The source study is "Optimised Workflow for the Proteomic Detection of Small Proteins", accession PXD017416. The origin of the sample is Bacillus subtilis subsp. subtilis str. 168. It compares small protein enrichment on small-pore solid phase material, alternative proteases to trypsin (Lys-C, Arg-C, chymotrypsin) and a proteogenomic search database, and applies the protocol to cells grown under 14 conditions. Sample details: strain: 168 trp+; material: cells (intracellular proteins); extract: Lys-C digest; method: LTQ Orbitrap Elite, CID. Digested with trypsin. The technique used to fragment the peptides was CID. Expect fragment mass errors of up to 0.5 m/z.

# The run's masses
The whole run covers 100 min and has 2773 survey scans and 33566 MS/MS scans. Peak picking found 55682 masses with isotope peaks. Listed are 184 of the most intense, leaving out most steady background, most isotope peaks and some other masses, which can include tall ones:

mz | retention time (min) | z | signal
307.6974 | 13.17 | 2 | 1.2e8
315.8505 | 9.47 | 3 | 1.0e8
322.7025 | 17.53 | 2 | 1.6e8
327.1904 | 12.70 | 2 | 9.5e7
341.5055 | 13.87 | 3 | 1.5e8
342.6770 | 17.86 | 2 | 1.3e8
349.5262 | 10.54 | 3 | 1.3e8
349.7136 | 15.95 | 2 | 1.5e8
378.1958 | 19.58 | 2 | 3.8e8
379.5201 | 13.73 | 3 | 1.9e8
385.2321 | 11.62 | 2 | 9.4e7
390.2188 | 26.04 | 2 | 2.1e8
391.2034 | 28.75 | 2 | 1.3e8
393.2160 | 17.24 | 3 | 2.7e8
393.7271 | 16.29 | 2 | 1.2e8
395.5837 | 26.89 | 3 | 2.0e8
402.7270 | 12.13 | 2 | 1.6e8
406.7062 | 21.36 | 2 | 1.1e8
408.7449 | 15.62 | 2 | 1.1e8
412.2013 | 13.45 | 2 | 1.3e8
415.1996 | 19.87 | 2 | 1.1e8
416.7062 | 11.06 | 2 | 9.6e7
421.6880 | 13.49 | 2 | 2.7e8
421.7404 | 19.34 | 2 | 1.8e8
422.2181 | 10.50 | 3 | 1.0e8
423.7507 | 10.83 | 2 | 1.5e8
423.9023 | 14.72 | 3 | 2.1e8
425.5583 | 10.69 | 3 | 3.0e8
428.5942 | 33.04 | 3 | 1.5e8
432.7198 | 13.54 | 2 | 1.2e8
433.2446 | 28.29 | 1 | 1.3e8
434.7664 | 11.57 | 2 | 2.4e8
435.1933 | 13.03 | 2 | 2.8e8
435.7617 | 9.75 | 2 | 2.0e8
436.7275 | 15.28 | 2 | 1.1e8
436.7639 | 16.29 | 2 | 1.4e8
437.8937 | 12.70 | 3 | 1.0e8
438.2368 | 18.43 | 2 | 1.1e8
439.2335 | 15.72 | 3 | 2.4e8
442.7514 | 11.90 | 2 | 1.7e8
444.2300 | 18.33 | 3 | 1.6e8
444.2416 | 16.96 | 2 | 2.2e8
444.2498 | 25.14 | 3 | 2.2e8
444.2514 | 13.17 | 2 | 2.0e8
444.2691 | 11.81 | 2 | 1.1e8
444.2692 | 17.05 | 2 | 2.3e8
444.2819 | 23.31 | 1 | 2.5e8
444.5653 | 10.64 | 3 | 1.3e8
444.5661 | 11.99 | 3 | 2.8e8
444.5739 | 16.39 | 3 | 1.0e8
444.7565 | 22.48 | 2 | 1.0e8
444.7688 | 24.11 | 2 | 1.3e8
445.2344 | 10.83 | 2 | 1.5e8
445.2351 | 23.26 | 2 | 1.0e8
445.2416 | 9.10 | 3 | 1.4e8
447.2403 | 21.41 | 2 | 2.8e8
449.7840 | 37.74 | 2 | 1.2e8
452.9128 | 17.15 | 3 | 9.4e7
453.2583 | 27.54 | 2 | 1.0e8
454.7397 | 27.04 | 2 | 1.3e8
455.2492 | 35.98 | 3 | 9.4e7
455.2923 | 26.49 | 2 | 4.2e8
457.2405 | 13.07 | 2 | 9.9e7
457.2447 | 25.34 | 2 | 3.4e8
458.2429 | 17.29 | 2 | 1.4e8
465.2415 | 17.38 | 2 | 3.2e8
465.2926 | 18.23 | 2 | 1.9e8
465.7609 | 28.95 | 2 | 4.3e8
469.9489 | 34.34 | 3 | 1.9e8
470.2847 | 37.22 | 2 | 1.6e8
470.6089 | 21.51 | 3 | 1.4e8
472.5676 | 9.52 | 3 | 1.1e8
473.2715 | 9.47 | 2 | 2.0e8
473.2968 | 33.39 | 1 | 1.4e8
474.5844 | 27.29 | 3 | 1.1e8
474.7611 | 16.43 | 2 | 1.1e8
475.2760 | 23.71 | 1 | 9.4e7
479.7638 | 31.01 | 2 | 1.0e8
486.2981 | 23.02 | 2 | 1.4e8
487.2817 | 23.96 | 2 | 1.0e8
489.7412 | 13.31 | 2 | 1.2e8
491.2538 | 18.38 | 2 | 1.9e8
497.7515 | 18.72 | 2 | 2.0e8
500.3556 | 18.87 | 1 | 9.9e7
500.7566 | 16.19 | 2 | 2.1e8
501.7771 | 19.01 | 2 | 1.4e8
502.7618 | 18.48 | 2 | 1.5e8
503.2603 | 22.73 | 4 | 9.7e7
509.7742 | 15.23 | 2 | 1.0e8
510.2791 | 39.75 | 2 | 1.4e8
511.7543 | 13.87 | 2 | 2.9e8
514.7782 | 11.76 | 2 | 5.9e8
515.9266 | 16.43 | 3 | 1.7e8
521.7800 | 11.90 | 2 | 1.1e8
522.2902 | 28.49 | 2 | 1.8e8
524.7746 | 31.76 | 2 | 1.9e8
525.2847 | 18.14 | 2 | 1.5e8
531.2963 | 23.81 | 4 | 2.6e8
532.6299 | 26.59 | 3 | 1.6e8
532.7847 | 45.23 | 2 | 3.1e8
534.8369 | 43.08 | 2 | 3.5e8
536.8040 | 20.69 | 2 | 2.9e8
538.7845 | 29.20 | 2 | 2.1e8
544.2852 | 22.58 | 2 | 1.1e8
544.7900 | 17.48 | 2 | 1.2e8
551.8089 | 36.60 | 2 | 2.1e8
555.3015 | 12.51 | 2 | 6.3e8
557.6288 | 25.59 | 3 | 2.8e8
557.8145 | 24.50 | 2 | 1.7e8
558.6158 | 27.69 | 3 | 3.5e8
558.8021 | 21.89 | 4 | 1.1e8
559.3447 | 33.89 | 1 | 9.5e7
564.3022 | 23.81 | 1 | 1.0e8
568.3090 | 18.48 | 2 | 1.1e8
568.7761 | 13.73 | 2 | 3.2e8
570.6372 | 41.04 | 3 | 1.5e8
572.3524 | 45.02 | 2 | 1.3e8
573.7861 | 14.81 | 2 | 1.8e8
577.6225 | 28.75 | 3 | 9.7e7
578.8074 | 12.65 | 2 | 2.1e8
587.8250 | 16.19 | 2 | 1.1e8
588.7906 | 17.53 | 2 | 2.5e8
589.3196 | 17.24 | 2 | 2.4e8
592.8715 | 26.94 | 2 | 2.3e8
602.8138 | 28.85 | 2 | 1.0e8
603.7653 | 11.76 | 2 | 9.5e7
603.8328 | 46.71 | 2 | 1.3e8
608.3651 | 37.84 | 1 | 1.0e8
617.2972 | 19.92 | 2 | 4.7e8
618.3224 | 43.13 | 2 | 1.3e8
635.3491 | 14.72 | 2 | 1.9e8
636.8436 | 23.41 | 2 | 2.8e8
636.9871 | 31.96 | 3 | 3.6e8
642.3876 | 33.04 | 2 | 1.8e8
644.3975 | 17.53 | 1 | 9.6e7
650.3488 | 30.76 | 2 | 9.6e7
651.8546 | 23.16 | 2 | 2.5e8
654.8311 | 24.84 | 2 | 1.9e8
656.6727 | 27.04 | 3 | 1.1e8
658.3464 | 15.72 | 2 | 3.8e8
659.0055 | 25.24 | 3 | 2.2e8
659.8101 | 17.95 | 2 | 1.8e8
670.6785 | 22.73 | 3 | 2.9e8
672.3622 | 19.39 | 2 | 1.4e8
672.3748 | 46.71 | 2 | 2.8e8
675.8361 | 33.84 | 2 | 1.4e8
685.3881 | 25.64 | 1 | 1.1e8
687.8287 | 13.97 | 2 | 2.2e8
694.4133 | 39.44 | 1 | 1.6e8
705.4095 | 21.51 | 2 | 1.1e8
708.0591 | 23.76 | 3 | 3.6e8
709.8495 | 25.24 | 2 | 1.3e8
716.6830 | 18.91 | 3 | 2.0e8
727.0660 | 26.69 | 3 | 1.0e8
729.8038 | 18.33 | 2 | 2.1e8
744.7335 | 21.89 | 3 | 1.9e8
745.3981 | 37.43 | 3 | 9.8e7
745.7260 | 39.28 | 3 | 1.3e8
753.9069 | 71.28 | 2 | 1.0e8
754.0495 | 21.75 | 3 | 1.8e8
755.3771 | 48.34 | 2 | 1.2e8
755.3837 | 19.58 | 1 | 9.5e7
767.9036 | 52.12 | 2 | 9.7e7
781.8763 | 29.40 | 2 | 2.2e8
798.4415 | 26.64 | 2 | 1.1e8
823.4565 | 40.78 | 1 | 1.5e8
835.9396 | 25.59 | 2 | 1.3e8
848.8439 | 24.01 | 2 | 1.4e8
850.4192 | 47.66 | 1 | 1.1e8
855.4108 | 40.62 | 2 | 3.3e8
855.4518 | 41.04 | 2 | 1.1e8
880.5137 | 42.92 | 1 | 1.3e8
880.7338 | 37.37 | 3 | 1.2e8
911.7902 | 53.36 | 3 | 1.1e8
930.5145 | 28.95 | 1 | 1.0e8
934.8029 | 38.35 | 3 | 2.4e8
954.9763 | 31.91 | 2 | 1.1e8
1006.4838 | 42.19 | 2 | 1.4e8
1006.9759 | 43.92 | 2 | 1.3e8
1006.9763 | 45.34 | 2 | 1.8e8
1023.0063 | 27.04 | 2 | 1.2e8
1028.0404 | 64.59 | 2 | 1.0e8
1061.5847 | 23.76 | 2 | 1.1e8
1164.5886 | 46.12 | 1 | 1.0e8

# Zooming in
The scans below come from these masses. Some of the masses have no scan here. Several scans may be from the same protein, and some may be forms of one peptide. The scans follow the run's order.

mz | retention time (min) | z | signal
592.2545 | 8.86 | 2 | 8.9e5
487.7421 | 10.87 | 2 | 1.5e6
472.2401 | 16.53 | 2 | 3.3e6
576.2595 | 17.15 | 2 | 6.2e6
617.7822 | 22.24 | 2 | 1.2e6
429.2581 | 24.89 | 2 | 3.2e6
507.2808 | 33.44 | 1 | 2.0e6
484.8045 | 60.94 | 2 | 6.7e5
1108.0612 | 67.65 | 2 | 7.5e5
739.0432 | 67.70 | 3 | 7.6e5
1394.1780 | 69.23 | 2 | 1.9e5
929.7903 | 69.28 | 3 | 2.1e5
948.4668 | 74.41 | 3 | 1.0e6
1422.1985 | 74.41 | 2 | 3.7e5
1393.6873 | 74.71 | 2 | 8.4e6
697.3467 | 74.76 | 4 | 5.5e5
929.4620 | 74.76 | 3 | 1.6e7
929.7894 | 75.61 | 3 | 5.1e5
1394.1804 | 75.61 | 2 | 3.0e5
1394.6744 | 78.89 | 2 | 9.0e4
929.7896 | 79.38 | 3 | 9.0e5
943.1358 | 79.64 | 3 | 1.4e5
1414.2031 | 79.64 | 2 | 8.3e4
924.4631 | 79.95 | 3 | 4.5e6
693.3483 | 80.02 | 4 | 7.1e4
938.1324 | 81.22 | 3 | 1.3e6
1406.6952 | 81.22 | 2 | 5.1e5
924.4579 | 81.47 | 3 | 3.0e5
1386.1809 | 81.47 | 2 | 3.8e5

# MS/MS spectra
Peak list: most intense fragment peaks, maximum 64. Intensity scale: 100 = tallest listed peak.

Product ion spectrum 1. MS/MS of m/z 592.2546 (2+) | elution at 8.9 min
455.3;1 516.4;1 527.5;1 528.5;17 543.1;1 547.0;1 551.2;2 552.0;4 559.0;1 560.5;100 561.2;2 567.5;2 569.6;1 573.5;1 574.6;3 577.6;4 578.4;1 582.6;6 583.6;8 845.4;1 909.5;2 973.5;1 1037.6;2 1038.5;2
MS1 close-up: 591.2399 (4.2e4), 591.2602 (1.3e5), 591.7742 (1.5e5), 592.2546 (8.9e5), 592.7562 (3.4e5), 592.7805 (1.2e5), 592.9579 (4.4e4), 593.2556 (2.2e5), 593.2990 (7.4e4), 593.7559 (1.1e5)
Annotation:
| m/z | ion |
|---|---|
| 560.5 | y5-NH3 |
| 577.6 | y5 |
| 578.4 | y5 isotope |
| 583.6 | prec-H2O(2+) |
| 909.5 | b8 |
Top candidate: (ac)-M(ox)RGGM(ox)GNMQK (60%) or (ac)-M(ox)RGGMGNM(ox)QK (15%) or (ac)-MRGGM(ox)GNM(ox)QK (15%)
Source protein: Nucleoid-associated protein YaaK (yaaK, P24281)

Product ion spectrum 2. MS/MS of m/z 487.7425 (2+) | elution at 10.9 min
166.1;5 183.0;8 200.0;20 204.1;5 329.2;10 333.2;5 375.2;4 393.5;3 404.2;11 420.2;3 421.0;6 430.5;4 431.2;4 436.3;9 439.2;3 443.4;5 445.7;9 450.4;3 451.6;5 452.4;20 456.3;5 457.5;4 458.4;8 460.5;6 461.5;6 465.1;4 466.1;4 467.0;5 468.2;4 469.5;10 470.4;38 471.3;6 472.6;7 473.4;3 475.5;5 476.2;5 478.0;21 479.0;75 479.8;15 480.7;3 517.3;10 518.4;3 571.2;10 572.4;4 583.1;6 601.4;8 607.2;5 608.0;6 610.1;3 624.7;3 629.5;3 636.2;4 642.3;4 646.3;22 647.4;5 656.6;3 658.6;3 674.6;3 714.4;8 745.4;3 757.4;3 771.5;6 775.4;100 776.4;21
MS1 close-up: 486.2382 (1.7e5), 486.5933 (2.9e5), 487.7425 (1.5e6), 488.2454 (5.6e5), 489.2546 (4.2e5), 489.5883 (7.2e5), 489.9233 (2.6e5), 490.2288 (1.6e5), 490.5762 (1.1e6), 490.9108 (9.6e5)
Annotation: nothing assigned
Top candidate: unassigned

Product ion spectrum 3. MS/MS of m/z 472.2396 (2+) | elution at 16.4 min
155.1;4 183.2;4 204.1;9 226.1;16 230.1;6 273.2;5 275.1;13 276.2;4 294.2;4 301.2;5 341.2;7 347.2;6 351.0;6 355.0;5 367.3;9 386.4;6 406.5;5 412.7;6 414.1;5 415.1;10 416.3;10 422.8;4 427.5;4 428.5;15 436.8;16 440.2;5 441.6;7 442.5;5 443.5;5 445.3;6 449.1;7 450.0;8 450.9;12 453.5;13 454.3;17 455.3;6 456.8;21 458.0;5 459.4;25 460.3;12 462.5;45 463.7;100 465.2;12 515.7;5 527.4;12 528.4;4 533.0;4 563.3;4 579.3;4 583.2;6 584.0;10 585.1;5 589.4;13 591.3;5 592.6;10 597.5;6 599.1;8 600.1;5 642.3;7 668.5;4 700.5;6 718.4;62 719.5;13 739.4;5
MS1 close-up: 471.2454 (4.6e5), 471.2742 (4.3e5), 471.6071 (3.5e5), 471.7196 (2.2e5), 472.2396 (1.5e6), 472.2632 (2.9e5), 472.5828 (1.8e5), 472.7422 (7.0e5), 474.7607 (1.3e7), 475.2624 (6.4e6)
Annotation:
| m/z | ion |
|---|---|
| 226.1 | b2 |
| 347.2 | y3 |
| 355.0 | b3 |
| 463.7 | prec-H2O(2+) |
| 579.3 | b5-H2O |
| 589.4 | y5 |
| 718.4 | y6 |
| 719.5 | y6 isotope |
Top candidate: (+26)-AQEELAEK (70%)
Source protein: Nucleoid-associated protein YaaK (yaaK, P24281), if the peptide is right

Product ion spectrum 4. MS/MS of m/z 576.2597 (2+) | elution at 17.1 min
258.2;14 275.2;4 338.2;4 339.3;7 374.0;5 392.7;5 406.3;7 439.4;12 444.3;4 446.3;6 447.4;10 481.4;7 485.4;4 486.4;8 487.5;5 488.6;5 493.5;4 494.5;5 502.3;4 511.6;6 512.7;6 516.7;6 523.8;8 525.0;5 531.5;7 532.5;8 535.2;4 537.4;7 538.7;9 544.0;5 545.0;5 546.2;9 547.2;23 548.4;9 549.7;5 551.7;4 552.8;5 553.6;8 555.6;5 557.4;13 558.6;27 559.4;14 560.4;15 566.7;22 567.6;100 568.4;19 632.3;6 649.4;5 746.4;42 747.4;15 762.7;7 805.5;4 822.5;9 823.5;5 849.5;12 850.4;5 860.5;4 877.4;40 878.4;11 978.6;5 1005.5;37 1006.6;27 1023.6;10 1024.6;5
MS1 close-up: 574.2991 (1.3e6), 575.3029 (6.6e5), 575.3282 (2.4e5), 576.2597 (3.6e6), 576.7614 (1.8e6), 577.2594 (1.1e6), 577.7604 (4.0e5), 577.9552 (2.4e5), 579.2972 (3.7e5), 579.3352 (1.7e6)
Annotation:
| m/z | ion |
|---|---|
| 258.2 | y2-NH3 |
| 275.2 | y2 |
| 406.3 | y3 |
| 439.4 | b8(2+) |
| 444.3 | b4 |
| 502.3 | y4-H2O |
| 557.4 | b5-H2O |
| 560.4 | y5-NH3 |
| 567.6 | prec-H2O(2+) |
| 632.3 | b6 |
| 746.4 | b7 |
| 747.4 | b7 isotope |
| 822.5 | y8 |
| 823.5 | y8 isotope |
| 849.5 | a8 |
| 860.5 | b8-NH3 |
| 877.4 | b8 |
| 878.4 | b8 isotope |
| 978.6 | y9 |
| 1005.5 | b9 |
| 1006.6 | b9 isotope |
Top candidate: (ac)-MRGGMGNMQK (99%)
Source protein: Nucleoid-associated protein YaaK (yaaK, P24281)

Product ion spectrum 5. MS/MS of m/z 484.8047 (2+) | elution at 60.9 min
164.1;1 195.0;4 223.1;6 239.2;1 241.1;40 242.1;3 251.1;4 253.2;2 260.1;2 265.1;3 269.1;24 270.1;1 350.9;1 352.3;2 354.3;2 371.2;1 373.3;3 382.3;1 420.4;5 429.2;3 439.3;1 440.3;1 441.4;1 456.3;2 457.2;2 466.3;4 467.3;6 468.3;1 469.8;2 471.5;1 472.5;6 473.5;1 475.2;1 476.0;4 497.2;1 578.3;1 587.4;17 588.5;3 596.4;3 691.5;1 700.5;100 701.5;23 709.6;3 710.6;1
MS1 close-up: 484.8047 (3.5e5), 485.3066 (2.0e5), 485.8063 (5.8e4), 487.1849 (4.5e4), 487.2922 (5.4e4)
Annotation:
| m/z | ion |
|---|---|
| 241.1 | a2 |
| 251.1 | b2-H2O |
| 260.1 | y2 |
| 269.1 | b2 |
| 354.3 | a3 |
| 373.3 | y3 |
| 472.5 | y4 |
| 473.5 | y4 isotope |
| 476.0 | prec-H2O(2+) |
| 587.4 | y5 |
| 588.5 | y5 isotope |
| 596.4 | b5 |
| 700.5 | y6 |
| 701.5 | y6 isotope |
| 709.6 | b6 |
| 710.6 | b6 isotope |
Top candidate: (+26)-EILDVIIK (75%)
Source protein: Nucleoid-associated protein YaaK (yaaK, P24281), if the peptide is right

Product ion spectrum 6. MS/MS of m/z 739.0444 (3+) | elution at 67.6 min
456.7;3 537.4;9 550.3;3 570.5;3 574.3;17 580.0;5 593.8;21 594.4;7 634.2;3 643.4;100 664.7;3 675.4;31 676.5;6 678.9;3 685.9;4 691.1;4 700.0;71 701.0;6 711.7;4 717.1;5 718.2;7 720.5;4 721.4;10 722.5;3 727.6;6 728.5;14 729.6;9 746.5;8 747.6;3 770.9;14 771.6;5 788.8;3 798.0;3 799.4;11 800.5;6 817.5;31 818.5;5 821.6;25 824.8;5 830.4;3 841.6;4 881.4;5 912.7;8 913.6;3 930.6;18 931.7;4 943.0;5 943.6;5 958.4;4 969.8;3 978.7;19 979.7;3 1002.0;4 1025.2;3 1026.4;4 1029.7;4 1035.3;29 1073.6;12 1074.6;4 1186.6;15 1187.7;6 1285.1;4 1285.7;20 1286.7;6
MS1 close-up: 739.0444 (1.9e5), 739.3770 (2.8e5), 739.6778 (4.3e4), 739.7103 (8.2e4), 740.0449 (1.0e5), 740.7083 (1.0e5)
Annotation:
| m/z | ion |
|---|---|
| 537.4 | b9(2+) |
| 574.3 | y5 |
| 593.8 | b10(2+) |
| 643.4 | b11(2+) |
| 675.4 | y6 |
| 676.5 | y6 isotope |
| 700.0 | b12(2+) |
| 728.5 | y7-H2O |
| 746.5 | y7 |
| 747.6 | y7 isotope |
| 770.9 | b14(2+) |
| 799.4 | y8-H2O |
| 817.5 | y8 |
| 818.5 | y8 isotope |
| 821.6 | b15(2+) |
| 830.4 | b7 |
| 930.6 | y9 |
| 931.7 | y9 isotope |
| 943.0 | b17(2+) |
| 958.4 | b8 |
| 978.7 | b18(2+) |
| 1029.7 | y10 |
| 1035.3 | b19(2+) |
| 1073.6 | b9 |
| 1074.6 | b9 isotope |
| 1186.6 | b10 |
| 1187.7 | b10 isotope |
| 1285.7 | b11 |
| 1286.7 | b11 isotope |
Top candidate: PEDIDM(ox)LQDLVLAATNEALK (99%)
Source protein: Nucleoid-associated protein YaaK (yaaK, P24281)

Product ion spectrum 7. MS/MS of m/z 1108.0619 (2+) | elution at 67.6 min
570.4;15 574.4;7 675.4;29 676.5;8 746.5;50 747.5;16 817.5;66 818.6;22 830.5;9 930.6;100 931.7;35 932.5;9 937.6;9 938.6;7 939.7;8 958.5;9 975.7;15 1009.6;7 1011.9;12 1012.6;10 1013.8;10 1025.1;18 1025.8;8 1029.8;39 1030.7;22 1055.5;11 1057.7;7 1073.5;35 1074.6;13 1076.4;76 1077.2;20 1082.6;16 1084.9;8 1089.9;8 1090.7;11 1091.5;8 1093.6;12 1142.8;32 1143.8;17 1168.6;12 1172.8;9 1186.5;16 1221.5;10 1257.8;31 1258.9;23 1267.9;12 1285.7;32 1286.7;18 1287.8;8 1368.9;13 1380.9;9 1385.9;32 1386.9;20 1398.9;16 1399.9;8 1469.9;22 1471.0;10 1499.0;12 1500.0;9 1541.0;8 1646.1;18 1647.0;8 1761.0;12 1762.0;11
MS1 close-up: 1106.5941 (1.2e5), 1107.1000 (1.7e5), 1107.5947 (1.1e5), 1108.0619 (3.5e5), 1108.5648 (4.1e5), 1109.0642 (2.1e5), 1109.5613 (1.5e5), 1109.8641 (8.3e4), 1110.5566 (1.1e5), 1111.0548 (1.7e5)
Same neutral mass as scan 6, at another charge and at about the same time. Recurring here: that scan's b10, b11, y5, y6, y7, y8, y9 and y10.
Annotation:
| m/z | ion |
|---|---|
| 570.4 | b5 |
| 574.4 | y5 |
| 675.4 | y6 |
| 676.5 | y6 isotope |
| 746.5 | y7 |
| 747.5 | y7 isotope |
| 817.5 | y8 |
| 818.6 | y8 isotope |
| 830.5 | b7 |
| 930.6 | y9 |
| 931.7 | y9 isotope |
| 937.6 | y17(2+) |
| 958.5 | b8 |
| 1029.8 | y10 |
| 1030.7 | y10 isotope |
| 1055.5 | b9-H2O |
| 1073.5 | b9 |
| 1074.6 | b9 isotope |
| 1142.8 | y11 |
| 1143.8 | y11 isotope |
| 1168.6 | b10-H2O |
| 1186.5 | b10 |
| 1257.8 | y12 |
| 1258.9 | y12 isotope |
| 1285.7 | b11 |
| 1286.7 | b11 isotope |
| 1368.9 | y13-NH3 |
| 1380.9 | b12-H2O |
| 1385.9 | y13 |
| 1386.9 | y13 isotope |
| 1398.9 | b12 |
| 1399.9 | b12 isotope |
| 1469.9 | b13 |
| 1471.0 | b13 isotope |
| 1499.0 | y14 |
| 1500.0 | y14 isotope |
| 1541.0 | b14 |
| 1646.1 | y15 |
| 1647.0 | y15 isotope |
| 1761.0 | y16 |
| 1762.0 | y16 isotope |
Top candidate: PEDIDM(ox)LQDLVLAATNEALK (99%)
Source protein: Nucleoid-associated protein YaaK (yaaK, P24281)

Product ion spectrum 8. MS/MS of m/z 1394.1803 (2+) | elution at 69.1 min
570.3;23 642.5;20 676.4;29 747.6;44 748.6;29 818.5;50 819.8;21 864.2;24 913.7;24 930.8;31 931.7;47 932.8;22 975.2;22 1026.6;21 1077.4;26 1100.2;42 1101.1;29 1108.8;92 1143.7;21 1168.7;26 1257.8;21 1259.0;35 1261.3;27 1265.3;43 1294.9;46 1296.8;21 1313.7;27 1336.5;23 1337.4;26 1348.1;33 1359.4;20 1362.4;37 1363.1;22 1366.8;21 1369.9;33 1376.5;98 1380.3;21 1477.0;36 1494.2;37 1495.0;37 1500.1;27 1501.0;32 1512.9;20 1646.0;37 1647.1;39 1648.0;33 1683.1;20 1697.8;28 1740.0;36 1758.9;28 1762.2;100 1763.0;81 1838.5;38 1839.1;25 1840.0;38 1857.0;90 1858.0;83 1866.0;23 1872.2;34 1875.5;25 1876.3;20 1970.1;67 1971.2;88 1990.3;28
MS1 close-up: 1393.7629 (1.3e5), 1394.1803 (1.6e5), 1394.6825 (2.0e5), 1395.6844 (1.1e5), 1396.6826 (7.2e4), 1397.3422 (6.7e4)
Annotation:
| m/z | ion |
|---|---|
| 676.4 | y6 |
| 747.6 | y7 |
| 818.5 | y8 |
| 913.7 | y9-H2O or b8 |
| 931.7 | y9 |
| 932.8 | y9 isotope |
| 1026.6 | b9 |
| 1108.8 | y20(2+) |
| 1259.0 | y12 |
| 1265.3 | y23(2+) |
| 1500.1 | y14 |
| 1512.9 | b13-NH3 |
| 1647.1 | y15 |
| 1648.0 | y15 isotope |
| 1740.0 | b15-H2O |
| 1762.2 | y16 |
| 1763.0 | y16 isotope |
| 1840.0 | b16-NH3 |
| 1857.0 | b16 |
| 1858.0 | b16 isotope |
| 1970.1 | b17 |
| 1971.2 | b17 isotope |
| 1990.3 | y18 |
Top candidate: EEVVDPEDIDM(ox)LQDLVLAATN(deam)EALK (90%)
Source protein: Nucleoid-associated protein YaaK (yaaK, P24281)

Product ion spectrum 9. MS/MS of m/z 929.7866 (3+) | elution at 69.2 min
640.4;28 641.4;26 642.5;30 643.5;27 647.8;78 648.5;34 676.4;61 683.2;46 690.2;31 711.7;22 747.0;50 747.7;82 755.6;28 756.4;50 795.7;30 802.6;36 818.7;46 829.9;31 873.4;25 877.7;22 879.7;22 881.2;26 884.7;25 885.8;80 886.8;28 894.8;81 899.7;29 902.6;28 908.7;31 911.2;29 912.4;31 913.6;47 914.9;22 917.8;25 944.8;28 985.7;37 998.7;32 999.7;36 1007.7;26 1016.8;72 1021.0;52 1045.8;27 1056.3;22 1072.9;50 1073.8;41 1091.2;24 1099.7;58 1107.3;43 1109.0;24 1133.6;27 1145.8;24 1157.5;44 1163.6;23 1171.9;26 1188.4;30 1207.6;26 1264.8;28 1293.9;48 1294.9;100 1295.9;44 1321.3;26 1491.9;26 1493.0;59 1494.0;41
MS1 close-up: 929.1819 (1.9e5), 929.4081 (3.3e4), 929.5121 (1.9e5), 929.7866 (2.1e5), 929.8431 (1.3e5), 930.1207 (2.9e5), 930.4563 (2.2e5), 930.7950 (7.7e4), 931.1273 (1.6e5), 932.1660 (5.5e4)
The same neutral mass as scan 8, in a different charge state and at about the same time. Shared peaks include scan 8's y6, y7, y8 and y20(2+).
Annotation:
| m/z | ion |
|---|---|
| 676.4 | y6 |
| 747.7 | y7 |
| 818.7 | y8 |
| 879.7 | b15(2+) |
| 913.6 | b8 |
| 985.7 | b17(2+) |
| 1021.0 | b18(2+) |
| 1107.3 | b20(2+) |
| 1109.0 | y20(2+) |
| 1264.8 | b23(2+) |
Top candidate: EEVVDPEDIDM(ox)LQDLVLAATN(deam)EALK (75%)
Source protein: Nucleoid-associated protein YaaK (yaaK, P24281), if the peptide is right

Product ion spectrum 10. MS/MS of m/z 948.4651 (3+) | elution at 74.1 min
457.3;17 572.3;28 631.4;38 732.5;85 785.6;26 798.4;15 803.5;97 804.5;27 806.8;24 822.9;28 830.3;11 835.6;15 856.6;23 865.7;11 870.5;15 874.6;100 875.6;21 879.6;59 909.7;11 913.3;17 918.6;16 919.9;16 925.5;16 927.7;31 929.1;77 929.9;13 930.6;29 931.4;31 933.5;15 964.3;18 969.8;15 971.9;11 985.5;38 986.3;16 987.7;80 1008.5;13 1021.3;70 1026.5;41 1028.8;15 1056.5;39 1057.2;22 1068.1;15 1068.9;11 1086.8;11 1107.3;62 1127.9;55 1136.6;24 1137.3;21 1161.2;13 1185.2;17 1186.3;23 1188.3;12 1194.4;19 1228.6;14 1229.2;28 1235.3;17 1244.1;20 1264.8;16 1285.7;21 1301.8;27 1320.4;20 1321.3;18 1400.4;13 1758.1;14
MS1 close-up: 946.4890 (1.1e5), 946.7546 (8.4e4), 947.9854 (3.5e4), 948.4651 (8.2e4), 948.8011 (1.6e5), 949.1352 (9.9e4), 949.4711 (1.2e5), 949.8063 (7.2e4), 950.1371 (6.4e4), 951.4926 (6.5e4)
Relative to scan 8, this peptide measures about 56.03 Da heavier. Shared peaks include that scan's b9. Shifted by that mass, divided by the ion's charge: scan 8's y6 to 732.5, y7 to 803.5, y8 to 874.6, y9 to 987.7, y20(2+) to 1136.6.
Annotation:
| m/z | ion |
|---|---|
| 457.3 | b4 |
| 572.3 | b5 |
| 631.4 | y5 |
| 732.5 | y6 |
| 785.6 | y7-H2O |
| 798.4 | b7 |
| 803.5 | y7 |
| 804.5 | y7 isotope |
| 822.9 | b14(2+) |
| 870.5 | b15-H2O(2+) |
| 874.6 | y8 |
| 875.6 | y8 isotope |
| 879.6 | b15(2+) |
| 909.7 | y16(2+) |
| 913.3 | b8 |
| 929.1 | b16(2+) |
| 985.5 | b17(2+) |
| 987.7 | y9 |
| 1008.5 | b9-H2O |
| 1021.3 | b18(2+) |
| 1026.5 | b9 |
| 1056.5 | b19(2+) |
| 1107.3 | b20(2+) |
| 1136.6 | y20(2+) |
| 1185.2 | y21-H2O(2+) |
| 1194.4 | y21(2+) |
| 1244.1 | y22(2+) |
Top candidate: EEVVDPEDIDM(ox)LQDLVLAATNE(cam)ALK (55%) or EEVVDPEDIDM(ox)LQDLVLAATNEALK(cam) (10%)
Source protein: Nucleoid-associated protein YaaK (yaaK, P24281), if the peptide is right

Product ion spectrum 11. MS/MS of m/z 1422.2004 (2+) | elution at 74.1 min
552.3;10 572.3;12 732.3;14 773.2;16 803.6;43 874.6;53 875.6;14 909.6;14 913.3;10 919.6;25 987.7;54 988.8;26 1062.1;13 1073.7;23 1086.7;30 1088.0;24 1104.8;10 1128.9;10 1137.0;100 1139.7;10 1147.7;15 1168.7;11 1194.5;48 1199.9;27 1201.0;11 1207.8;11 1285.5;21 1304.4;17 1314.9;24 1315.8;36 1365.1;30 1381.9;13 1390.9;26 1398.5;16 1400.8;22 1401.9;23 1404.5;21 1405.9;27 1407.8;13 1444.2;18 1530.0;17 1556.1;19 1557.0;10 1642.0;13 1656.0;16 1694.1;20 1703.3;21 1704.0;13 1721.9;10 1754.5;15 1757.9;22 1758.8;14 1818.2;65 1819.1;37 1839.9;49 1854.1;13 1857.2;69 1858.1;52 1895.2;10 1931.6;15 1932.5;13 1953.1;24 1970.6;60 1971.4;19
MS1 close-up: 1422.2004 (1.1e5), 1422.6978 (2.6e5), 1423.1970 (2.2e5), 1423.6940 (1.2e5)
Compared with scan 8, this peptide measures about 56.04 Da heavier. Recurring here: that scan's b16. Shifted by that mass: that scan's y6 to 732.3, y7 to 803.6, y8 to 874.6, y9 to 987.7, y12 to 1314.9.
Annotation:
| m/z | ion |
|---|---|
| 572.3 | b5 |
| 732.3 | y6 |
| 803.6 | y7 |
| 874.6 | y8 |
| 875.6 | y8 isotope |
| 909.6 | y16(2+) |
| 987.7 | y9 |
| 988.8 | y9 isotope |
| 1086.7 | y10 |
| 1137.0 | y20(2+) |
| 1194.5 | y21(2+) |
| 1199.9 | y11 |
| 1201.0 | y11 isotope |
| 1314.9 | y12 |
| 1401.9 | b12 |
| 1530.0 | b13 |
| 1556.1 | y14 |
| 1557.0 | y14 isotope |
| 1757.9 | b15 |
| 1758.8 | b15 isotope |
| 1818.2 | y16 |
| 1819.1 | y16 isotope |
| 1839.9 | b16-NH3 |
| 1857.2 | b16 |
| 1858.1 | b16 isotope |
| 1953.1 | b17-NH3 |
Top candidate: EEVVDPEDIDM(ox)LQDLVLAATNE(cam)ALK (65%)
Source protein: Nucleoid-associated protein YaaK (yaaK, P24281), if the peptide is right

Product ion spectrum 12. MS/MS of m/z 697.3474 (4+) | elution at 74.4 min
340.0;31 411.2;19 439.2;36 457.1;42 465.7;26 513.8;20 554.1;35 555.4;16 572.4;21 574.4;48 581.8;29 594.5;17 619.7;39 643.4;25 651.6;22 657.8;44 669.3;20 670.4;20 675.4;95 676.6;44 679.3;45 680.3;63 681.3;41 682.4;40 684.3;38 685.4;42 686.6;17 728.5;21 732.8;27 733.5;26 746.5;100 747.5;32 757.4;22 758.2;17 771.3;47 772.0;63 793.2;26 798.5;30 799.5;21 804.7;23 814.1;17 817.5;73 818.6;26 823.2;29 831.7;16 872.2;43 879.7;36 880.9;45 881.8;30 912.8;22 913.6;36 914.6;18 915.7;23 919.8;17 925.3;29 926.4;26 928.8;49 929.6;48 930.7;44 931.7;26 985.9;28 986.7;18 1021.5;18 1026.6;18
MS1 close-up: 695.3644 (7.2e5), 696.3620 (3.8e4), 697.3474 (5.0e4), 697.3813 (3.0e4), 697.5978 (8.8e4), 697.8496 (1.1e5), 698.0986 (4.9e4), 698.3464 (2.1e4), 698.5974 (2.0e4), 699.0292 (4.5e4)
Relative to scan 6, the neutral mass is about 571.25 Da heavier. Shared peaks include scan 6's y5, y6, y7 and y8. Moved by the same mass, divided by the ion's charge: that scan's b9(2+) to 823.2 (b14(2+) here), b10(2+) to 879.7 (b15(2+) here).
Annotation:
| m/z | ion |
|---|---|
| 574.4 | y5 |
| 669.3 | b6 |
| 675.4 | y6 |
| 728.5 | y7-H2O |
| 746.5 | y7 |
| 747.5 | y7 isotope |
| 798.5 | b7 |
| 817.5 | y8 |
| 818.6 | y8 isotope |
| 823.2 | b14(2+) |
| 879.7 | b15(2+) |
| 880.9 | y16(2+) |
| 1026.6 | b9 |
Top candidate: EEVVDPEDIDM(ox)LQDLVLAATNEALK (99%)
Source protein: Nucleoid-associated protein YaaK (yaaK, P24281)

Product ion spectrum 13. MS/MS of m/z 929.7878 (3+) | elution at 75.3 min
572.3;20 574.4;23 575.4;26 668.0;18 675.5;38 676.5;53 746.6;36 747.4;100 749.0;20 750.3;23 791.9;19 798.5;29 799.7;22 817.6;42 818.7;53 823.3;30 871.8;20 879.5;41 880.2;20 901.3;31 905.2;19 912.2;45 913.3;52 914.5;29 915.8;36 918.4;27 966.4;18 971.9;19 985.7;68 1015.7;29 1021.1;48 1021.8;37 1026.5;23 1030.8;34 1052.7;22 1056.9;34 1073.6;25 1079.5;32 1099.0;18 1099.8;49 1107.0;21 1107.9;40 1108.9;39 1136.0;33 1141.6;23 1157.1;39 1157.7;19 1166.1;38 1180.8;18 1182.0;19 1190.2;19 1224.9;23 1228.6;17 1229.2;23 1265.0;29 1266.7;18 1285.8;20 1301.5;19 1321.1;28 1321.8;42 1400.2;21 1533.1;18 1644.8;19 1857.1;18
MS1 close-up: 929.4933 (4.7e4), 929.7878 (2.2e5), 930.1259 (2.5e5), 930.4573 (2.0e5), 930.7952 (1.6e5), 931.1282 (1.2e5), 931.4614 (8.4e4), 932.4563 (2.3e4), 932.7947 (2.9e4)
The same neutral mass as scan 8, in a different charge state, but 6 min later. Shared peaks include that scan's b9, y6, y7 and y8.
Annotation:
| m/z | ion |
|---|---|
| 572.3 | b5 |
| 575.4 | y5 |
| 676.5 | y6 |
| 747.4 | y7 |
| 798.5 | b7 |
| 818.7 | y8 |
| 823.3 | b14(2+) |
| 879.5 | b15(2+) |
| 913.3 | b8 |
| 914.5 | b8 isotope |
| 985.7 | b17(2+) |
| 1021.1 | b18(2+) |
| 1026.5 | b9 |
| 1030.8 | y10 |
| 1056.9 | b19(2+) |
| 1107.0 | b20(2+) |
| 1141.6 | b10 |
| 1166.1 | y21(2+) |
| 1229.2 | b22(2+) |
| 1265.0 | b23(2+) |
| 1644.8 | b14 |
| 1857.1 | b16 or y17-H2O |
Top candidate: EEVVDPEDIDM(ox)LQDLVLAATN(deam)EALK (85%)
Source protein: Nucleoid-associated protein YaaK (yaaK, P24281)

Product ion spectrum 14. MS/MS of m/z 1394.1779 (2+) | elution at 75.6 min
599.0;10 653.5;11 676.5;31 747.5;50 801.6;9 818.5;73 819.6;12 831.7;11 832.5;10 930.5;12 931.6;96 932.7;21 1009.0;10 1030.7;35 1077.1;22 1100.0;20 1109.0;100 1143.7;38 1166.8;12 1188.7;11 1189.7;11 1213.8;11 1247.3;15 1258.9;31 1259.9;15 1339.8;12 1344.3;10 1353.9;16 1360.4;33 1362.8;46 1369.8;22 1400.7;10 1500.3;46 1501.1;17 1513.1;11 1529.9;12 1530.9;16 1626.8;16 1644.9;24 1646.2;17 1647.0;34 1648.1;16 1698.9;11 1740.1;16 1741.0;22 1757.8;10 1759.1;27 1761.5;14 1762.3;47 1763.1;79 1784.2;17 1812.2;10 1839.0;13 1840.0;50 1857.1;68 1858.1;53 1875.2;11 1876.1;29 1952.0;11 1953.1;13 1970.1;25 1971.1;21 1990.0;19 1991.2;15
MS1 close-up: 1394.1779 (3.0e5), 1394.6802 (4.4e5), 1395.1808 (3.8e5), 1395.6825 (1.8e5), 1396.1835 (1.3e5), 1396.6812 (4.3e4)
The same neutral mass as scan 13, at another charge and at about the same time. The peaks in common include that scan's b14, y6, y7, y8 and y10.
Annotation:
| m/z | ion |
|---|---|
| 676.5 | y6 |
| 747.5 | y7 |
| 818.5 | y8 |
| 819.6 | y8 isotope |
| 931.6 | y9 |
| 932.7 | y9 isotope |
| 1030.7 | y10 |
| 1109.0 | y20(2+) |
| 1143.7 | y11 |
| 1258.9 | y12 |
| 1259.9 | y12 isotope |
| 1529.9 | b13 |
| 1626.8 | b14-H2O |
| 1644.9 | b14 |
| 1647.0 | y15 |
| 1648.1 | y15 isotope |
| 1741.0 | b15-NH3 |
| 1762.3 | y16 |
| 1839.0 | b16-H2O |
| 1840.0 | b16-NH3 |
| 1857.1 | b16 |
| 1858.1 | b16 isotope |
| 1875.2 | y17 |
| 1952.0 | b17-H2O |
| 1953.1 | b17-H2O isotope |
| 1970.1 | b17 |
| 1971.1 | b17 isotope |
| 1990.0 | y18 |
Top candidate: EEVVDPEDIDM(ox)LQDLVLAATN(deam)EALK (90%)
Source protein: Nucleoid-associated protein YaaK (yaaK, P24281)

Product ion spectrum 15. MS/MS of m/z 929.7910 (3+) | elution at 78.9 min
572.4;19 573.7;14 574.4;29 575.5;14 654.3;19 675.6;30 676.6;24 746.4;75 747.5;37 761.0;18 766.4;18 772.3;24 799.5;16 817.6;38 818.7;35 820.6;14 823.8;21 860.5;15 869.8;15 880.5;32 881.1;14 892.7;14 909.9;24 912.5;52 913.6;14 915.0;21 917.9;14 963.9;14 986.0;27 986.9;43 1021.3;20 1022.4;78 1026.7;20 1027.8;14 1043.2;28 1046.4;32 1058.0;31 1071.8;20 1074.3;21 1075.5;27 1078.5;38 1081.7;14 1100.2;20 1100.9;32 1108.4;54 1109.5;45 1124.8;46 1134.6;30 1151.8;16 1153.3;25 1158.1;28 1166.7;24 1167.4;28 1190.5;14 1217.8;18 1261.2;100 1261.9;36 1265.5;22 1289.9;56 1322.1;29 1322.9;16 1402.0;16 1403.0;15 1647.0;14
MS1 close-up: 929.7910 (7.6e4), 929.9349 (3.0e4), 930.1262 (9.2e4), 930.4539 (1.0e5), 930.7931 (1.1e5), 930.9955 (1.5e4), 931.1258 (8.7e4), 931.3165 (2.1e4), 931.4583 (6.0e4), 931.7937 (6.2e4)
Same neutral mass as scan 8, in a different charge state, but 10 min later. A modification may sit on another residue here, which would move the fragments between the two sites. Shared peaks include scan 8's b9, y15 and y23(2+).
Annotation:
| m/z | ion |
|---|---|
| 572.4 | b5 |
| 574.4 | y5 |
| 575.5 | y5 isotope |
| 675.6 | y6 |
| 746.4 | y7 |
| 747.5 | y7 isotope |
| 799.5 | y8-H2O |
| 817.6 | y8 |
| 823.8 | b14(2+) or y15(2+) |
| 986.0 | b17(2+) |
| 1026.7 | b9 |
| 1027.8 | b9 isotope |
| 1265.5 | y23(2+) |
| 1647.0 | y15 |
Top candidate: EEVVDPEDIDM(ox)LQ(deam)DLVLAATNEALK (65%) or EEVVDPEDIDM(ox)LQDLVLAATNEALK via the M+1 peak (20%)
Source protein: Nucleoid-associated protein YaaK (yaaK, P24281), if the peptide is right

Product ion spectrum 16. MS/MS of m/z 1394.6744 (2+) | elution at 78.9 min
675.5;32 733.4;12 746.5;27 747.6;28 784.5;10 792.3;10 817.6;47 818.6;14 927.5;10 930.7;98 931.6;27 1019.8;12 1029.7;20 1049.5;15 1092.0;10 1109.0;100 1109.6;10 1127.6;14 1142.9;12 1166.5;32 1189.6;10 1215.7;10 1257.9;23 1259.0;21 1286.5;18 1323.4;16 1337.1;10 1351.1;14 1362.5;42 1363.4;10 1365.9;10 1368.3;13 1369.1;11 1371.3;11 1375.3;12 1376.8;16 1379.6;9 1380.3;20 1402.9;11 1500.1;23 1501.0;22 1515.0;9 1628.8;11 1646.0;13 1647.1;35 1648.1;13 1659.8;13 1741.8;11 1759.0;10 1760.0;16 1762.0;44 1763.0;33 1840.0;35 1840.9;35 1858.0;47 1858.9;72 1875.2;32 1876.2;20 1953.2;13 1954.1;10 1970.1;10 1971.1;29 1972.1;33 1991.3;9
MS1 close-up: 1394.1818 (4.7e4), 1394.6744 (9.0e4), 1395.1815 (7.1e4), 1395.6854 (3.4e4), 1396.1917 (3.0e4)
Annotation:
| m/z | ion |
|---|---|
| 675.5 | y6 |
| 746.5 | y7 |
| 817.6 | y8 |
| 818.6 | y8 isotope |
| 930.7 | y9 |
| 931.6 | y9 isotope |
| 1029.7 | y10 |
| 1109.0 | y20(2+) |
| 1142.9 | y11 |
| 1166.5 | y21(2+) |
| 1215.7 | y22(2+) |
| 1257.9 | y12 |
| 1259.0 | y12 isotope |
| 1500.1 | y14 |
| 1501.0 | y14 isotope |
| 1628.8 | b14-NH3 |
| 1647.1 | y15 |
| 1648.1 | y15 isotope |
| 1741.8 | b15-NH3 |
| 1759.0 | b15 |
| 1762.0 | y16 |
| 1763.0 | y16 isotope |
| 1840.0 | b16-H2O |
| 1840.9 | b16-H2O isotope |
| 1858.0 | b16 |
| 1875.2 | y17 |
| 1876.2 | y17 isotope |
| 1971.1 | b17 |
| 1972.1 | b17 isotope |
Top candidate: EEVVDPEDIDM(ox)LQ(deam)DLVLAATNEALK via the M+1 peak (90%)
Source protein: Nucleoid-associated protein YaaK (yaaK, P24281)

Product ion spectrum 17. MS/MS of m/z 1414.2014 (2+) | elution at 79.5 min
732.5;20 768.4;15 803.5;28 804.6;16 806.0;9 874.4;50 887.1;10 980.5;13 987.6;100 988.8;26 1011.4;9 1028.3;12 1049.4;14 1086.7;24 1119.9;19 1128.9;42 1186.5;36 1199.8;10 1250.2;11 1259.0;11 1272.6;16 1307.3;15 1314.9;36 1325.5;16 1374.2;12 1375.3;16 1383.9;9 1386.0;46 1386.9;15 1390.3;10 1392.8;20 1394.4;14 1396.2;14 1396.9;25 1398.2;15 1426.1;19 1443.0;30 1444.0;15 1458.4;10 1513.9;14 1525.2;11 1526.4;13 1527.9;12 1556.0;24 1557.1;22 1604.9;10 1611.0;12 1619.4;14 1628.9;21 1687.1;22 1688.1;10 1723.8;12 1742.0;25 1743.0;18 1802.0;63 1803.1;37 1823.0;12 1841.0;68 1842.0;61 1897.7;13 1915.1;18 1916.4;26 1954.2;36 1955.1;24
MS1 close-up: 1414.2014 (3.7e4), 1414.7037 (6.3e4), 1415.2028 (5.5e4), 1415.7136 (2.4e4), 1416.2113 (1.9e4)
Against scan 8, the neutral mass is about 40.04 Da heavier. Moved by the same mass, divided by the ion's charge: scan 8's y15 to 1687.1, y16 to 1802.0, y20(2+) to 1128.9.
Annotation:
| m/z | ion |
|---|---|
| 732.5 | y6 |
| 803.5 | y7 |
| 804.6 | y7 isotope |
| 874.4 | y8 |
| 987.6 | y9 |
| 988.8 | y9 isotope |
| 1086.7 | y10 |
| 1128.9 | y20(2+) |
| 1186.5 | y21(2+) |
| 1199.8 | y11 |
| 1272.6 | b11 |
| 1314.9 | y12 |
| 1386.0 | b12 |
| 1386.9 | b12 isotope |
| 1443.0 | y13 |
| 1444.0 | y13 isotope |
| 1513.9 | b13 |
| 1556.0 | y14 |
| 1557.1 | y14 isotope |
| 1628.9 | b14 |
| 1687.1 | y15 |
| 1688.1 | y15 isotope |
| 1723.8 | b15-H2O |
| 1742.0 | b15 |
| 1743.0 | b15 isotope |
| 1802.0 | y16 |
| 1803.1 | y16 isotope |
| 1823.0 | b16-H2O |
| 1841.0 | b16 |
| 1842.0 | b16 isotope |
| 1915.1 | y17 |
| 1954.2 | b17 |
| 1955.1 | b17 isotope |
Top candidate: EEVVDPEDIDMLQDLVLAATNE(cam)ALK (65%)
Source protein: Nucleoid-associated protein YaaK (yaaK, P24281), if the peptide is right

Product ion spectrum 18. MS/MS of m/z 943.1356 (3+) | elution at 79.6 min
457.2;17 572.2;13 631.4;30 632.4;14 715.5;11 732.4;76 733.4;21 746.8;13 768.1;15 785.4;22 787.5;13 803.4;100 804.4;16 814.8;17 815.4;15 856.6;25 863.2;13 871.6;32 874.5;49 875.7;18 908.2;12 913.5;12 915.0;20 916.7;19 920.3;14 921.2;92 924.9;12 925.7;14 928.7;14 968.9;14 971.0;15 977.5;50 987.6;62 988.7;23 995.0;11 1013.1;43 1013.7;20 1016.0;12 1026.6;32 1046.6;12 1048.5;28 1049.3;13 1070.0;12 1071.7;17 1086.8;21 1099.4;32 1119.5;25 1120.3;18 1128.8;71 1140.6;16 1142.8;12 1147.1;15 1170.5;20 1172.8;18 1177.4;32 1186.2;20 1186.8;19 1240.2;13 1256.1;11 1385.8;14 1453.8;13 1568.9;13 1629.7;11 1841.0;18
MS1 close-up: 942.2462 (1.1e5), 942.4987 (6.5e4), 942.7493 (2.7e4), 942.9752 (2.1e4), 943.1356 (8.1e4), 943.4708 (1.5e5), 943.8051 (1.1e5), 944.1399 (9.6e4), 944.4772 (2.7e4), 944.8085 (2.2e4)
Annotation:
| m/z | ion |
|---|---|
| 457.2 | b4 |
| 572.2 | b5 |
| 631.4 | y5 |
| 632.4 | y5 isotope |
| 715.5 | y6-NH3 |
| 732.4 | y6 |
| 733.4 | y6 isotope |
| 803.4 | y7 |
| 804.4 | y7 isotope |
| 856.6 | y8-H2O |
| 871.6 | b15(2+) |
| 874.5 | y8 |
| 875.7 | y8 isotope |
| 913.5 | b8 |
| 921.2 | b16(2+) |
| 977.5 | b17(2+) |
| 987.6 | y9 |
| 988.7 | y9 isotope |
| 1013.1 | b18(2+) |
| 1026.6 | b9 |
| 1048.5 | b19(2+) |
| 1086.8 | y10 |
| 1099.4 | b20(2+) |
| 1128.8 | y20(2+) |
| 1147.1 | b21-H2O(2+) |
| 1186.2 | y21(2+) |
| 1240.2 | b22-H2O(2+) |
| 1385.8 | b12 |
| 1841.0 | b16 |
Top candidate: EEVVDPEDIDMLQDLVLAATNE(cam)ALK (30%)
Source protein: Nucleoid-associated protein YaaK (yaaK, P24281), if the peptide is right

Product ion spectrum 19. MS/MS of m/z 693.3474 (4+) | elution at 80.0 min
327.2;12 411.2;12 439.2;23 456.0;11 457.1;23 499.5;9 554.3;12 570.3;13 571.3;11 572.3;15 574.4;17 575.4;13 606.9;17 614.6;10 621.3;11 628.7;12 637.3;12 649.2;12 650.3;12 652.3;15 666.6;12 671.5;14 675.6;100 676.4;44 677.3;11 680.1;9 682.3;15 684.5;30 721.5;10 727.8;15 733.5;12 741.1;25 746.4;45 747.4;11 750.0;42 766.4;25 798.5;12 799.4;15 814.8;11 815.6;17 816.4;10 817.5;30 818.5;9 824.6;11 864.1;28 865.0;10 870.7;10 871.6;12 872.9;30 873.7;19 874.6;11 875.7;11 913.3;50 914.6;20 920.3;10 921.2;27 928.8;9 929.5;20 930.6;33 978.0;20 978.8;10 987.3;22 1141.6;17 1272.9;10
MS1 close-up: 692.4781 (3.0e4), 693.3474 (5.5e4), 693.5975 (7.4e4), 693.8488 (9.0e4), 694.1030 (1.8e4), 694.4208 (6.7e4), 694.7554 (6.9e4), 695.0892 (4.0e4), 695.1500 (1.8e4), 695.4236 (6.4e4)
Compared with scan 12, this peptide measures about 16.00 Da lighter. The peaks in common include that scan's b7, y5, y6, y7 and y8. Shifted by that mass, divided by the ion's charge: that scan's b15(2+) to 871.6, y16(2+) to 872.9.
Annotation:
| m/z | ion |
|---|---|
| 439.2 | b4-H2O |
| 572.3 | b5 |
| 574.4 | y5 |
| 675.6 | y6 |
| 676.4 | y6 isotope |
| 684.5 | b12-H2O(2+) or y13-H2O(2+) |
| 746.4 | y7 |
| 747.4 | y7 isotope |
| 750.0 | y14(2+) |
| 798.5 | b7 |
| 815.6 | y15(2+) |
| 817.5 | y8 |
| 818.5 | y8 isotope |
| 871.6 | b15(2+) |
| 872.9 | y16(2+) |
| 913.3 | b8 |
| 921.2 | b16(2+) or y17-NH3(2+) |
| 929.5 | y17(2+) |
| 930.6 | y9 |
| 978.0 | b17(2+) or y18-H2O(2+) |
| 987.3 | y18(2+) |
| 1141.6 | b10 |
Top candidate: EEVVDPEDIDMLQDLVLAATNEALK (99%)
Source protein: Nucleoid-associated protein YaaK (yaaK, P24281)

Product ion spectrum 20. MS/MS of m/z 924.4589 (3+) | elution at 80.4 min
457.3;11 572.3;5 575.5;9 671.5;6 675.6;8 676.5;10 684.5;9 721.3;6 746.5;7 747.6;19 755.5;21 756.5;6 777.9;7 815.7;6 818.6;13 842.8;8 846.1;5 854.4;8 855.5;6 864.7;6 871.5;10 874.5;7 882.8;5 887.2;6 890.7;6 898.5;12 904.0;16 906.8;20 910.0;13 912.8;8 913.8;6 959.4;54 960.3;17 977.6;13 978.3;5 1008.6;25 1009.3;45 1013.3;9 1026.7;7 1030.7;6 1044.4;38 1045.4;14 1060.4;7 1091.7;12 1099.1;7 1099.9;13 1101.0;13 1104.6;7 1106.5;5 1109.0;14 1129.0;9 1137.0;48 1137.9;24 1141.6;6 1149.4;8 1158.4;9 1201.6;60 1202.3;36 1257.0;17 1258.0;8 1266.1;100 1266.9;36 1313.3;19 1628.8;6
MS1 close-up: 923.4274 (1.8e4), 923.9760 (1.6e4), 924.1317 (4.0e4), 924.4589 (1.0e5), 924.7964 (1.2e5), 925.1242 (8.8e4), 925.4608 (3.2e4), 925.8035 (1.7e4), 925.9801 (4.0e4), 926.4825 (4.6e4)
Relative to scan 14, the neutral mass is about 15.99 Da lighter. Recurring here: that scan's y6, y7, y8 and y10. Shifted by that mass: scan 14's b14 to 1628.8.
Annotation:
| m/z | ion |
|---|---|
| 457.3 | b4 |
| 575.5 | y5 |
| 676.5 | y6 |
| 684.5 | b12-H2O(2+) |
| 747.6 | y7 |
| 818.6 | y8 |
| 864.7 | y16-H2O(2+) |
| 871.5 | b15(2+) |
| 977.6 | b17(2+) |
| 1013.3 | b18(2+) |
| 1026.7 | b9 |
| 1030.7 | y10 |
| 1091.7 | y20-H2O(2+) |
| 1099.1 | b20(2+) |
| 1141.6 | b10 |
| 1158.4 | y21(2+) |
| 1257.0 | b23(2+) or y23(2+) |
| 1313.3 | b24(2+) |
| 1628.8 | b14 |
Top candidate: EEVVDPEDIDMLQDLVLAATN(deam)EALK (90%)
Source protein: Nucleoid-associated protein YaaK (yaaK, P24281)

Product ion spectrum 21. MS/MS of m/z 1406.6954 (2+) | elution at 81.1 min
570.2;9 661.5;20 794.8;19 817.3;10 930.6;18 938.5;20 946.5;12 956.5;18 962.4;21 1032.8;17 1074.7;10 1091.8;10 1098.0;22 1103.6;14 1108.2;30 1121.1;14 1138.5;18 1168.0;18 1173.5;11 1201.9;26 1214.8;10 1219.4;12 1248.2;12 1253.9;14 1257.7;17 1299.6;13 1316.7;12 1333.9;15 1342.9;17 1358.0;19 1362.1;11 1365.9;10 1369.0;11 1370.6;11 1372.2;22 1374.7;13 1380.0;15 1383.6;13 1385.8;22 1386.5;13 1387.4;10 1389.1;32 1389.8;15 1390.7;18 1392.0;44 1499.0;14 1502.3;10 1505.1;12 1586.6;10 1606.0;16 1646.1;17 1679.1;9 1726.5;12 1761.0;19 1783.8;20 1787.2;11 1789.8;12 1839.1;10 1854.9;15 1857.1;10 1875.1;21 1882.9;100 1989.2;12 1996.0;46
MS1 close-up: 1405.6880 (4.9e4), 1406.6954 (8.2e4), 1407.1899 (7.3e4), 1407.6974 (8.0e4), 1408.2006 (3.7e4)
Annotation:
| m/z | ion |
|---|---|
| 930.6 | y9 |
| 1108.2 | y20(2+) |
| 1257.7 | y12 |
| 1385.8 | y13 |
| 1499.0 | y14 |
| 1646.1 | y15 |
| 1761.0 | y16 |
| 1783.8 | b15 |
| 1882.9 | b16 |
| 1989.2 | y18 |
| 1996.0 | b17 |
Top candidate: (+26)-EEVVDPEDIDM(ox)LQDLVLAATNEALK (40%)
Source protein: Nucleoid-associated protein YaaK (yaaK, P24281), if the peptide is right

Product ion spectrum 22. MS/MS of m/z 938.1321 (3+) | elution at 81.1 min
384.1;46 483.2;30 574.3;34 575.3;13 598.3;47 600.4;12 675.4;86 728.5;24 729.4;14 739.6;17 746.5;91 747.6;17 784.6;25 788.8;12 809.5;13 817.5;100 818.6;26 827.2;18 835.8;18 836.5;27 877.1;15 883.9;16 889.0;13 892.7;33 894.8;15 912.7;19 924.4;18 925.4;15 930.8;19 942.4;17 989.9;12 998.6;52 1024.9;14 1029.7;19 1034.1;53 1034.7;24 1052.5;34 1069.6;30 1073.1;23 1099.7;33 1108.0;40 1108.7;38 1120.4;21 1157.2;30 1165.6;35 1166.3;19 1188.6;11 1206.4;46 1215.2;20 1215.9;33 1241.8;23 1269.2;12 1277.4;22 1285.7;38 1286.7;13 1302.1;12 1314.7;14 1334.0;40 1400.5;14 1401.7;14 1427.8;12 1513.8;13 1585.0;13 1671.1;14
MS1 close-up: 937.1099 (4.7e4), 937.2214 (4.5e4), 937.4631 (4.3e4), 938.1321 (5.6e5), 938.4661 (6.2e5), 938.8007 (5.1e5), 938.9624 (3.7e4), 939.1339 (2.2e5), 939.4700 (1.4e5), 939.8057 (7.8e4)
Against scan 12, the neutral mass is about 26.01 Da heavier. Shared peaks include scan 12's y5, y6, y7 and y8. Shifted by that mass, divided by the ion's charge: scan 12's b9 to 1052.5, b14(2+) to 835.8, b15(2+) to 892.7.
Annotation:
| m/z | ion |
|---|---|
| 384.1 | b3 |
| 483.2 | b4 |
| 574.3 | y5 |
| 575.3 | y5 isotope |
| 598.3 | b5 |
| 675.4 | y6 |
| 728.5 | y7-H2O |
| 729.4 | y7-H2O isotope |
| 746.5 | y7 |
| 747.6 | y7 isotope |
| 817.5 | y8 |
| 818.6 | y8 isotope |
| 835.8 | b14(2+) |
| 892.7 | b15(2+) |
| 942.4 | b16(2+) |
| 998.6 | b17(2+) |
| 1029.7 | y10 |
| 1034.1 | b18(2+) |
| 1052.5 | b9 |
| 1069.6 | b19(2+) |
| 1108.0 | y20(2+) |
| 1120.4 | b20(2+) |
| 1165.6 | y21(2+) |
| 1215.2 | y22(2+) |
| 1241.8 | b22(2+) |
| 1277.4 | b23(2+) |
| 1334.0 | b24(2+) |
Top candidate: (+26)-EEVVDPEDIDM(ox)LQDLVLAATNEALK (90%)
Source protein: Nucleoid-associated protein YaaK (yaaK, P24281)

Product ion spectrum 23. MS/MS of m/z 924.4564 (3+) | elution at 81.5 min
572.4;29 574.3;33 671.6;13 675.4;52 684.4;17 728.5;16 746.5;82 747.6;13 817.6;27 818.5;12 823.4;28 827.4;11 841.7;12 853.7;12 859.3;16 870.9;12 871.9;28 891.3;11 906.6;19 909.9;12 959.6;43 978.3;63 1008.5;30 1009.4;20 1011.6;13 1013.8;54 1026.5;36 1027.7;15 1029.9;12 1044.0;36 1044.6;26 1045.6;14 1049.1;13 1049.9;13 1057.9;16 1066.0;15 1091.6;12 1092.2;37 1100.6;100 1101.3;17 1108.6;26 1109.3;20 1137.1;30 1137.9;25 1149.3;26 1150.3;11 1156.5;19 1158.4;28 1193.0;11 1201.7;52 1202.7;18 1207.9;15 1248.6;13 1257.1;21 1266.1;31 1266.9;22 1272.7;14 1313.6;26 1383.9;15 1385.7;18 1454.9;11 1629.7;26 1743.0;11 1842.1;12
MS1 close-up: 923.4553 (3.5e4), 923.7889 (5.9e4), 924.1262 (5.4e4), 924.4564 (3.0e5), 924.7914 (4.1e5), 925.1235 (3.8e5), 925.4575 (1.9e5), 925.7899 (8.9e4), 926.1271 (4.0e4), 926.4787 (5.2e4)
The same precursor as scan 20. A modification may sit on another residue here, which would move the fragments between the two sites. The peaks in common include that scan's b9, b15(2+), b18(2+) and y21(2+).
Annotation:
| m/z | ion |
|---|---|
| 572.4 | b5 |
| 574.3 | y5 |
| 675.4 | y6 |
| 684.4 | b12-H2O(2+) |
| 728.5 | y7-H2O |
| 746.5 | y7 |
| 747.6 | y7 isotope |
| 817.6 | y8 |
| 818.5 | y8 isotope |
| 871.9 | b15(2+) |
| 978.3 | b17(2+) |
| 1008.5 | b9-H2O |
| 1009.4 | b9-H2O isotope |
| 1011.6 | y10-H2O |
| 1013.8 | b18(2+) |
| 1026.5 | b9 |
| 1027.7 | b9 isotope |
| 1049.1 | b19(2+) |
| 1100.6 | y20(2+) |
| 1149.3 | y21-H2O(2+) |
| 1156.5 | b21(2+) |
| 1158.4 | y21(2+) |
| 1207.9 | y22(2+) |
| 1272.7 | b11 |
| 1385.7 | b12 |
| 1629.7 | b14 |
| 1842.1 | b16 or y17-NH3 |
Top candidate: EEVVDPEDIDMLQ(deam)DLVLAATNEALK (95%)
Source protein: Nucleoid-associated protein YaaK (yaaK, P24281)

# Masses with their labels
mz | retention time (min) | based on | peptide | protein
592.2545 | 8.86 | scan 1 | (ac)-M(ox)RGGM(ox)GNMQK (site uncertain) | yaaK
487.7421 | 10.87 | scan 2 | no label | -
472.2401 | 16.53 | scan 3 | (+26)-AQEELAEK (uncertain) | yaaK, if the peptide is right
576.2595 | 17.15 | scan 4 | (ac)-MRGGMGNMQK | yaaK
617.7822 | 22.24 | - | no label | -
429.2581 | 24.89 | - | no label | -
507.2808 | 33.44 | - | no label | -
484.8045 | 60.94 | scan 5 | (+26)-EILDVIIK (uncertain) | yaaK, if the peptide is right
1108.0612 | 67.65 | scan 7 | PEDIDM(ox)LQDLVLAATNEALK | yaaK
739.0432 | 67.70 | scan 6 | PEDIDM(ox)LQDLVLAATNEALK | yaaK
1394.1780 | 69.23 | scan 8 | EEVVDPEDIDM(ox)LQDLVLAATN(deam)EALK | yaaK
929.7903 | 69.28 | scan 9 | EEVVDPEDIDM(ox)LQDLVLAATN(deam)EALK (uncertain) | yaaK, if the peptide is right
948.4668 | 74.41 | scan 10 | EEVVDPEDIDM(ox)LQDLVLAATNE(cam)ALK (uncertain) | yaaK, if the peptide is right
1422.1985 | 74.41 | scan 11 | EEVVDPEDIDM(ox)LQDLVLAATNE(cam)ALK (uncertain) | yaaK, if the peptide is right
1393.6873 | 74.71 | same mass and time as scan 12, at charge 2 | EEVVDPEDIDM(ox)LQDLVLAATNEALK | yaaK
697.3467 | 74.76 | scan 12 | EEVVDPEDIDM(ox)LQDLVLAATNEALK | yaaK
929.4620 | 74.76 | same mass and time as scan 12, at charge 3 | EEVVDPEDIDM(ox)LQDLVLAATNEALK | yaaK
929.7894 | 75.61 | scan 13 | EEVVDPEDIDM(ox)LQDLVLAATN(deam)EALK | yaaK
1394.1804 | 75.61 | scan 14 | EEVVDPEDIDM(ox)LQDLVLAATN(deam)EALK | yaaK
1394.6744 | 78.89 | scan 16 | EEVVDPEDIDM(ox)LQ(deam)DLVLAATNEALK via the M+1 peak | yaaK
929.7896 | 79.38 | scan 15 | EEVVDPEDIDM(ox)LQ(deam)DLVLAATNEALK (uncertain) | yaaK, if the peptide is right
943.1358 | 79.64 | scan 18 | EEVVDPEDIDMLQDLVLAATNE(cam)ALK (only a guess) | yaaK, if the peptide is right
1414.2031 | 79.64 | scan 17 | EEVVDPEDIDMLQDLVLAATNE(cam)ALK (uncertain) | yaaK, if the peptide is right
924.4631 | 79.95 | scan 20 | EEVVDPEDIDMLQDLVLAATN(deam)EALK | yaaK
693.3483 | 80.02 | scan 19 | EEVVDPEDIDMLQDLVLAATNEALK | yaaK
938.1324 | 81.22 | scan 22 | (+26)-EEVVDPEDIDM(ox)LQDLVLAATNEALK | yaaK
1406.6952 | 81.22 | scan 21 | (+26)-EEVVDPEDIDM(ox)LQDLVLAATNEALK (only a guess) | yaaK, if the peptide is right
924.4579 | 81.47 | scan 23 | EEVVDPEDIDMLQ(deam)DLVLAATNEALK | yaaK
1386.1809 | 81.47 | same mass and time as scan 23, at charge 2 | EEVVDPEDIDMLQ(deam)DLVLAATNEALK | yaaK

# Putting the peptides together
- Scans 1, 4, 6, 7, 8, 12, 13, 14, 16, 19, 20, 22 and 23: 3 peptides of Nucleoid-associated protein YaaK (yaaK, P24281). These scans cover residues 1-10 and 60-84 of its 107 residues. Scans 3, 5, 9, 10, 11, 15, 17, 18 and 21 may belong here too.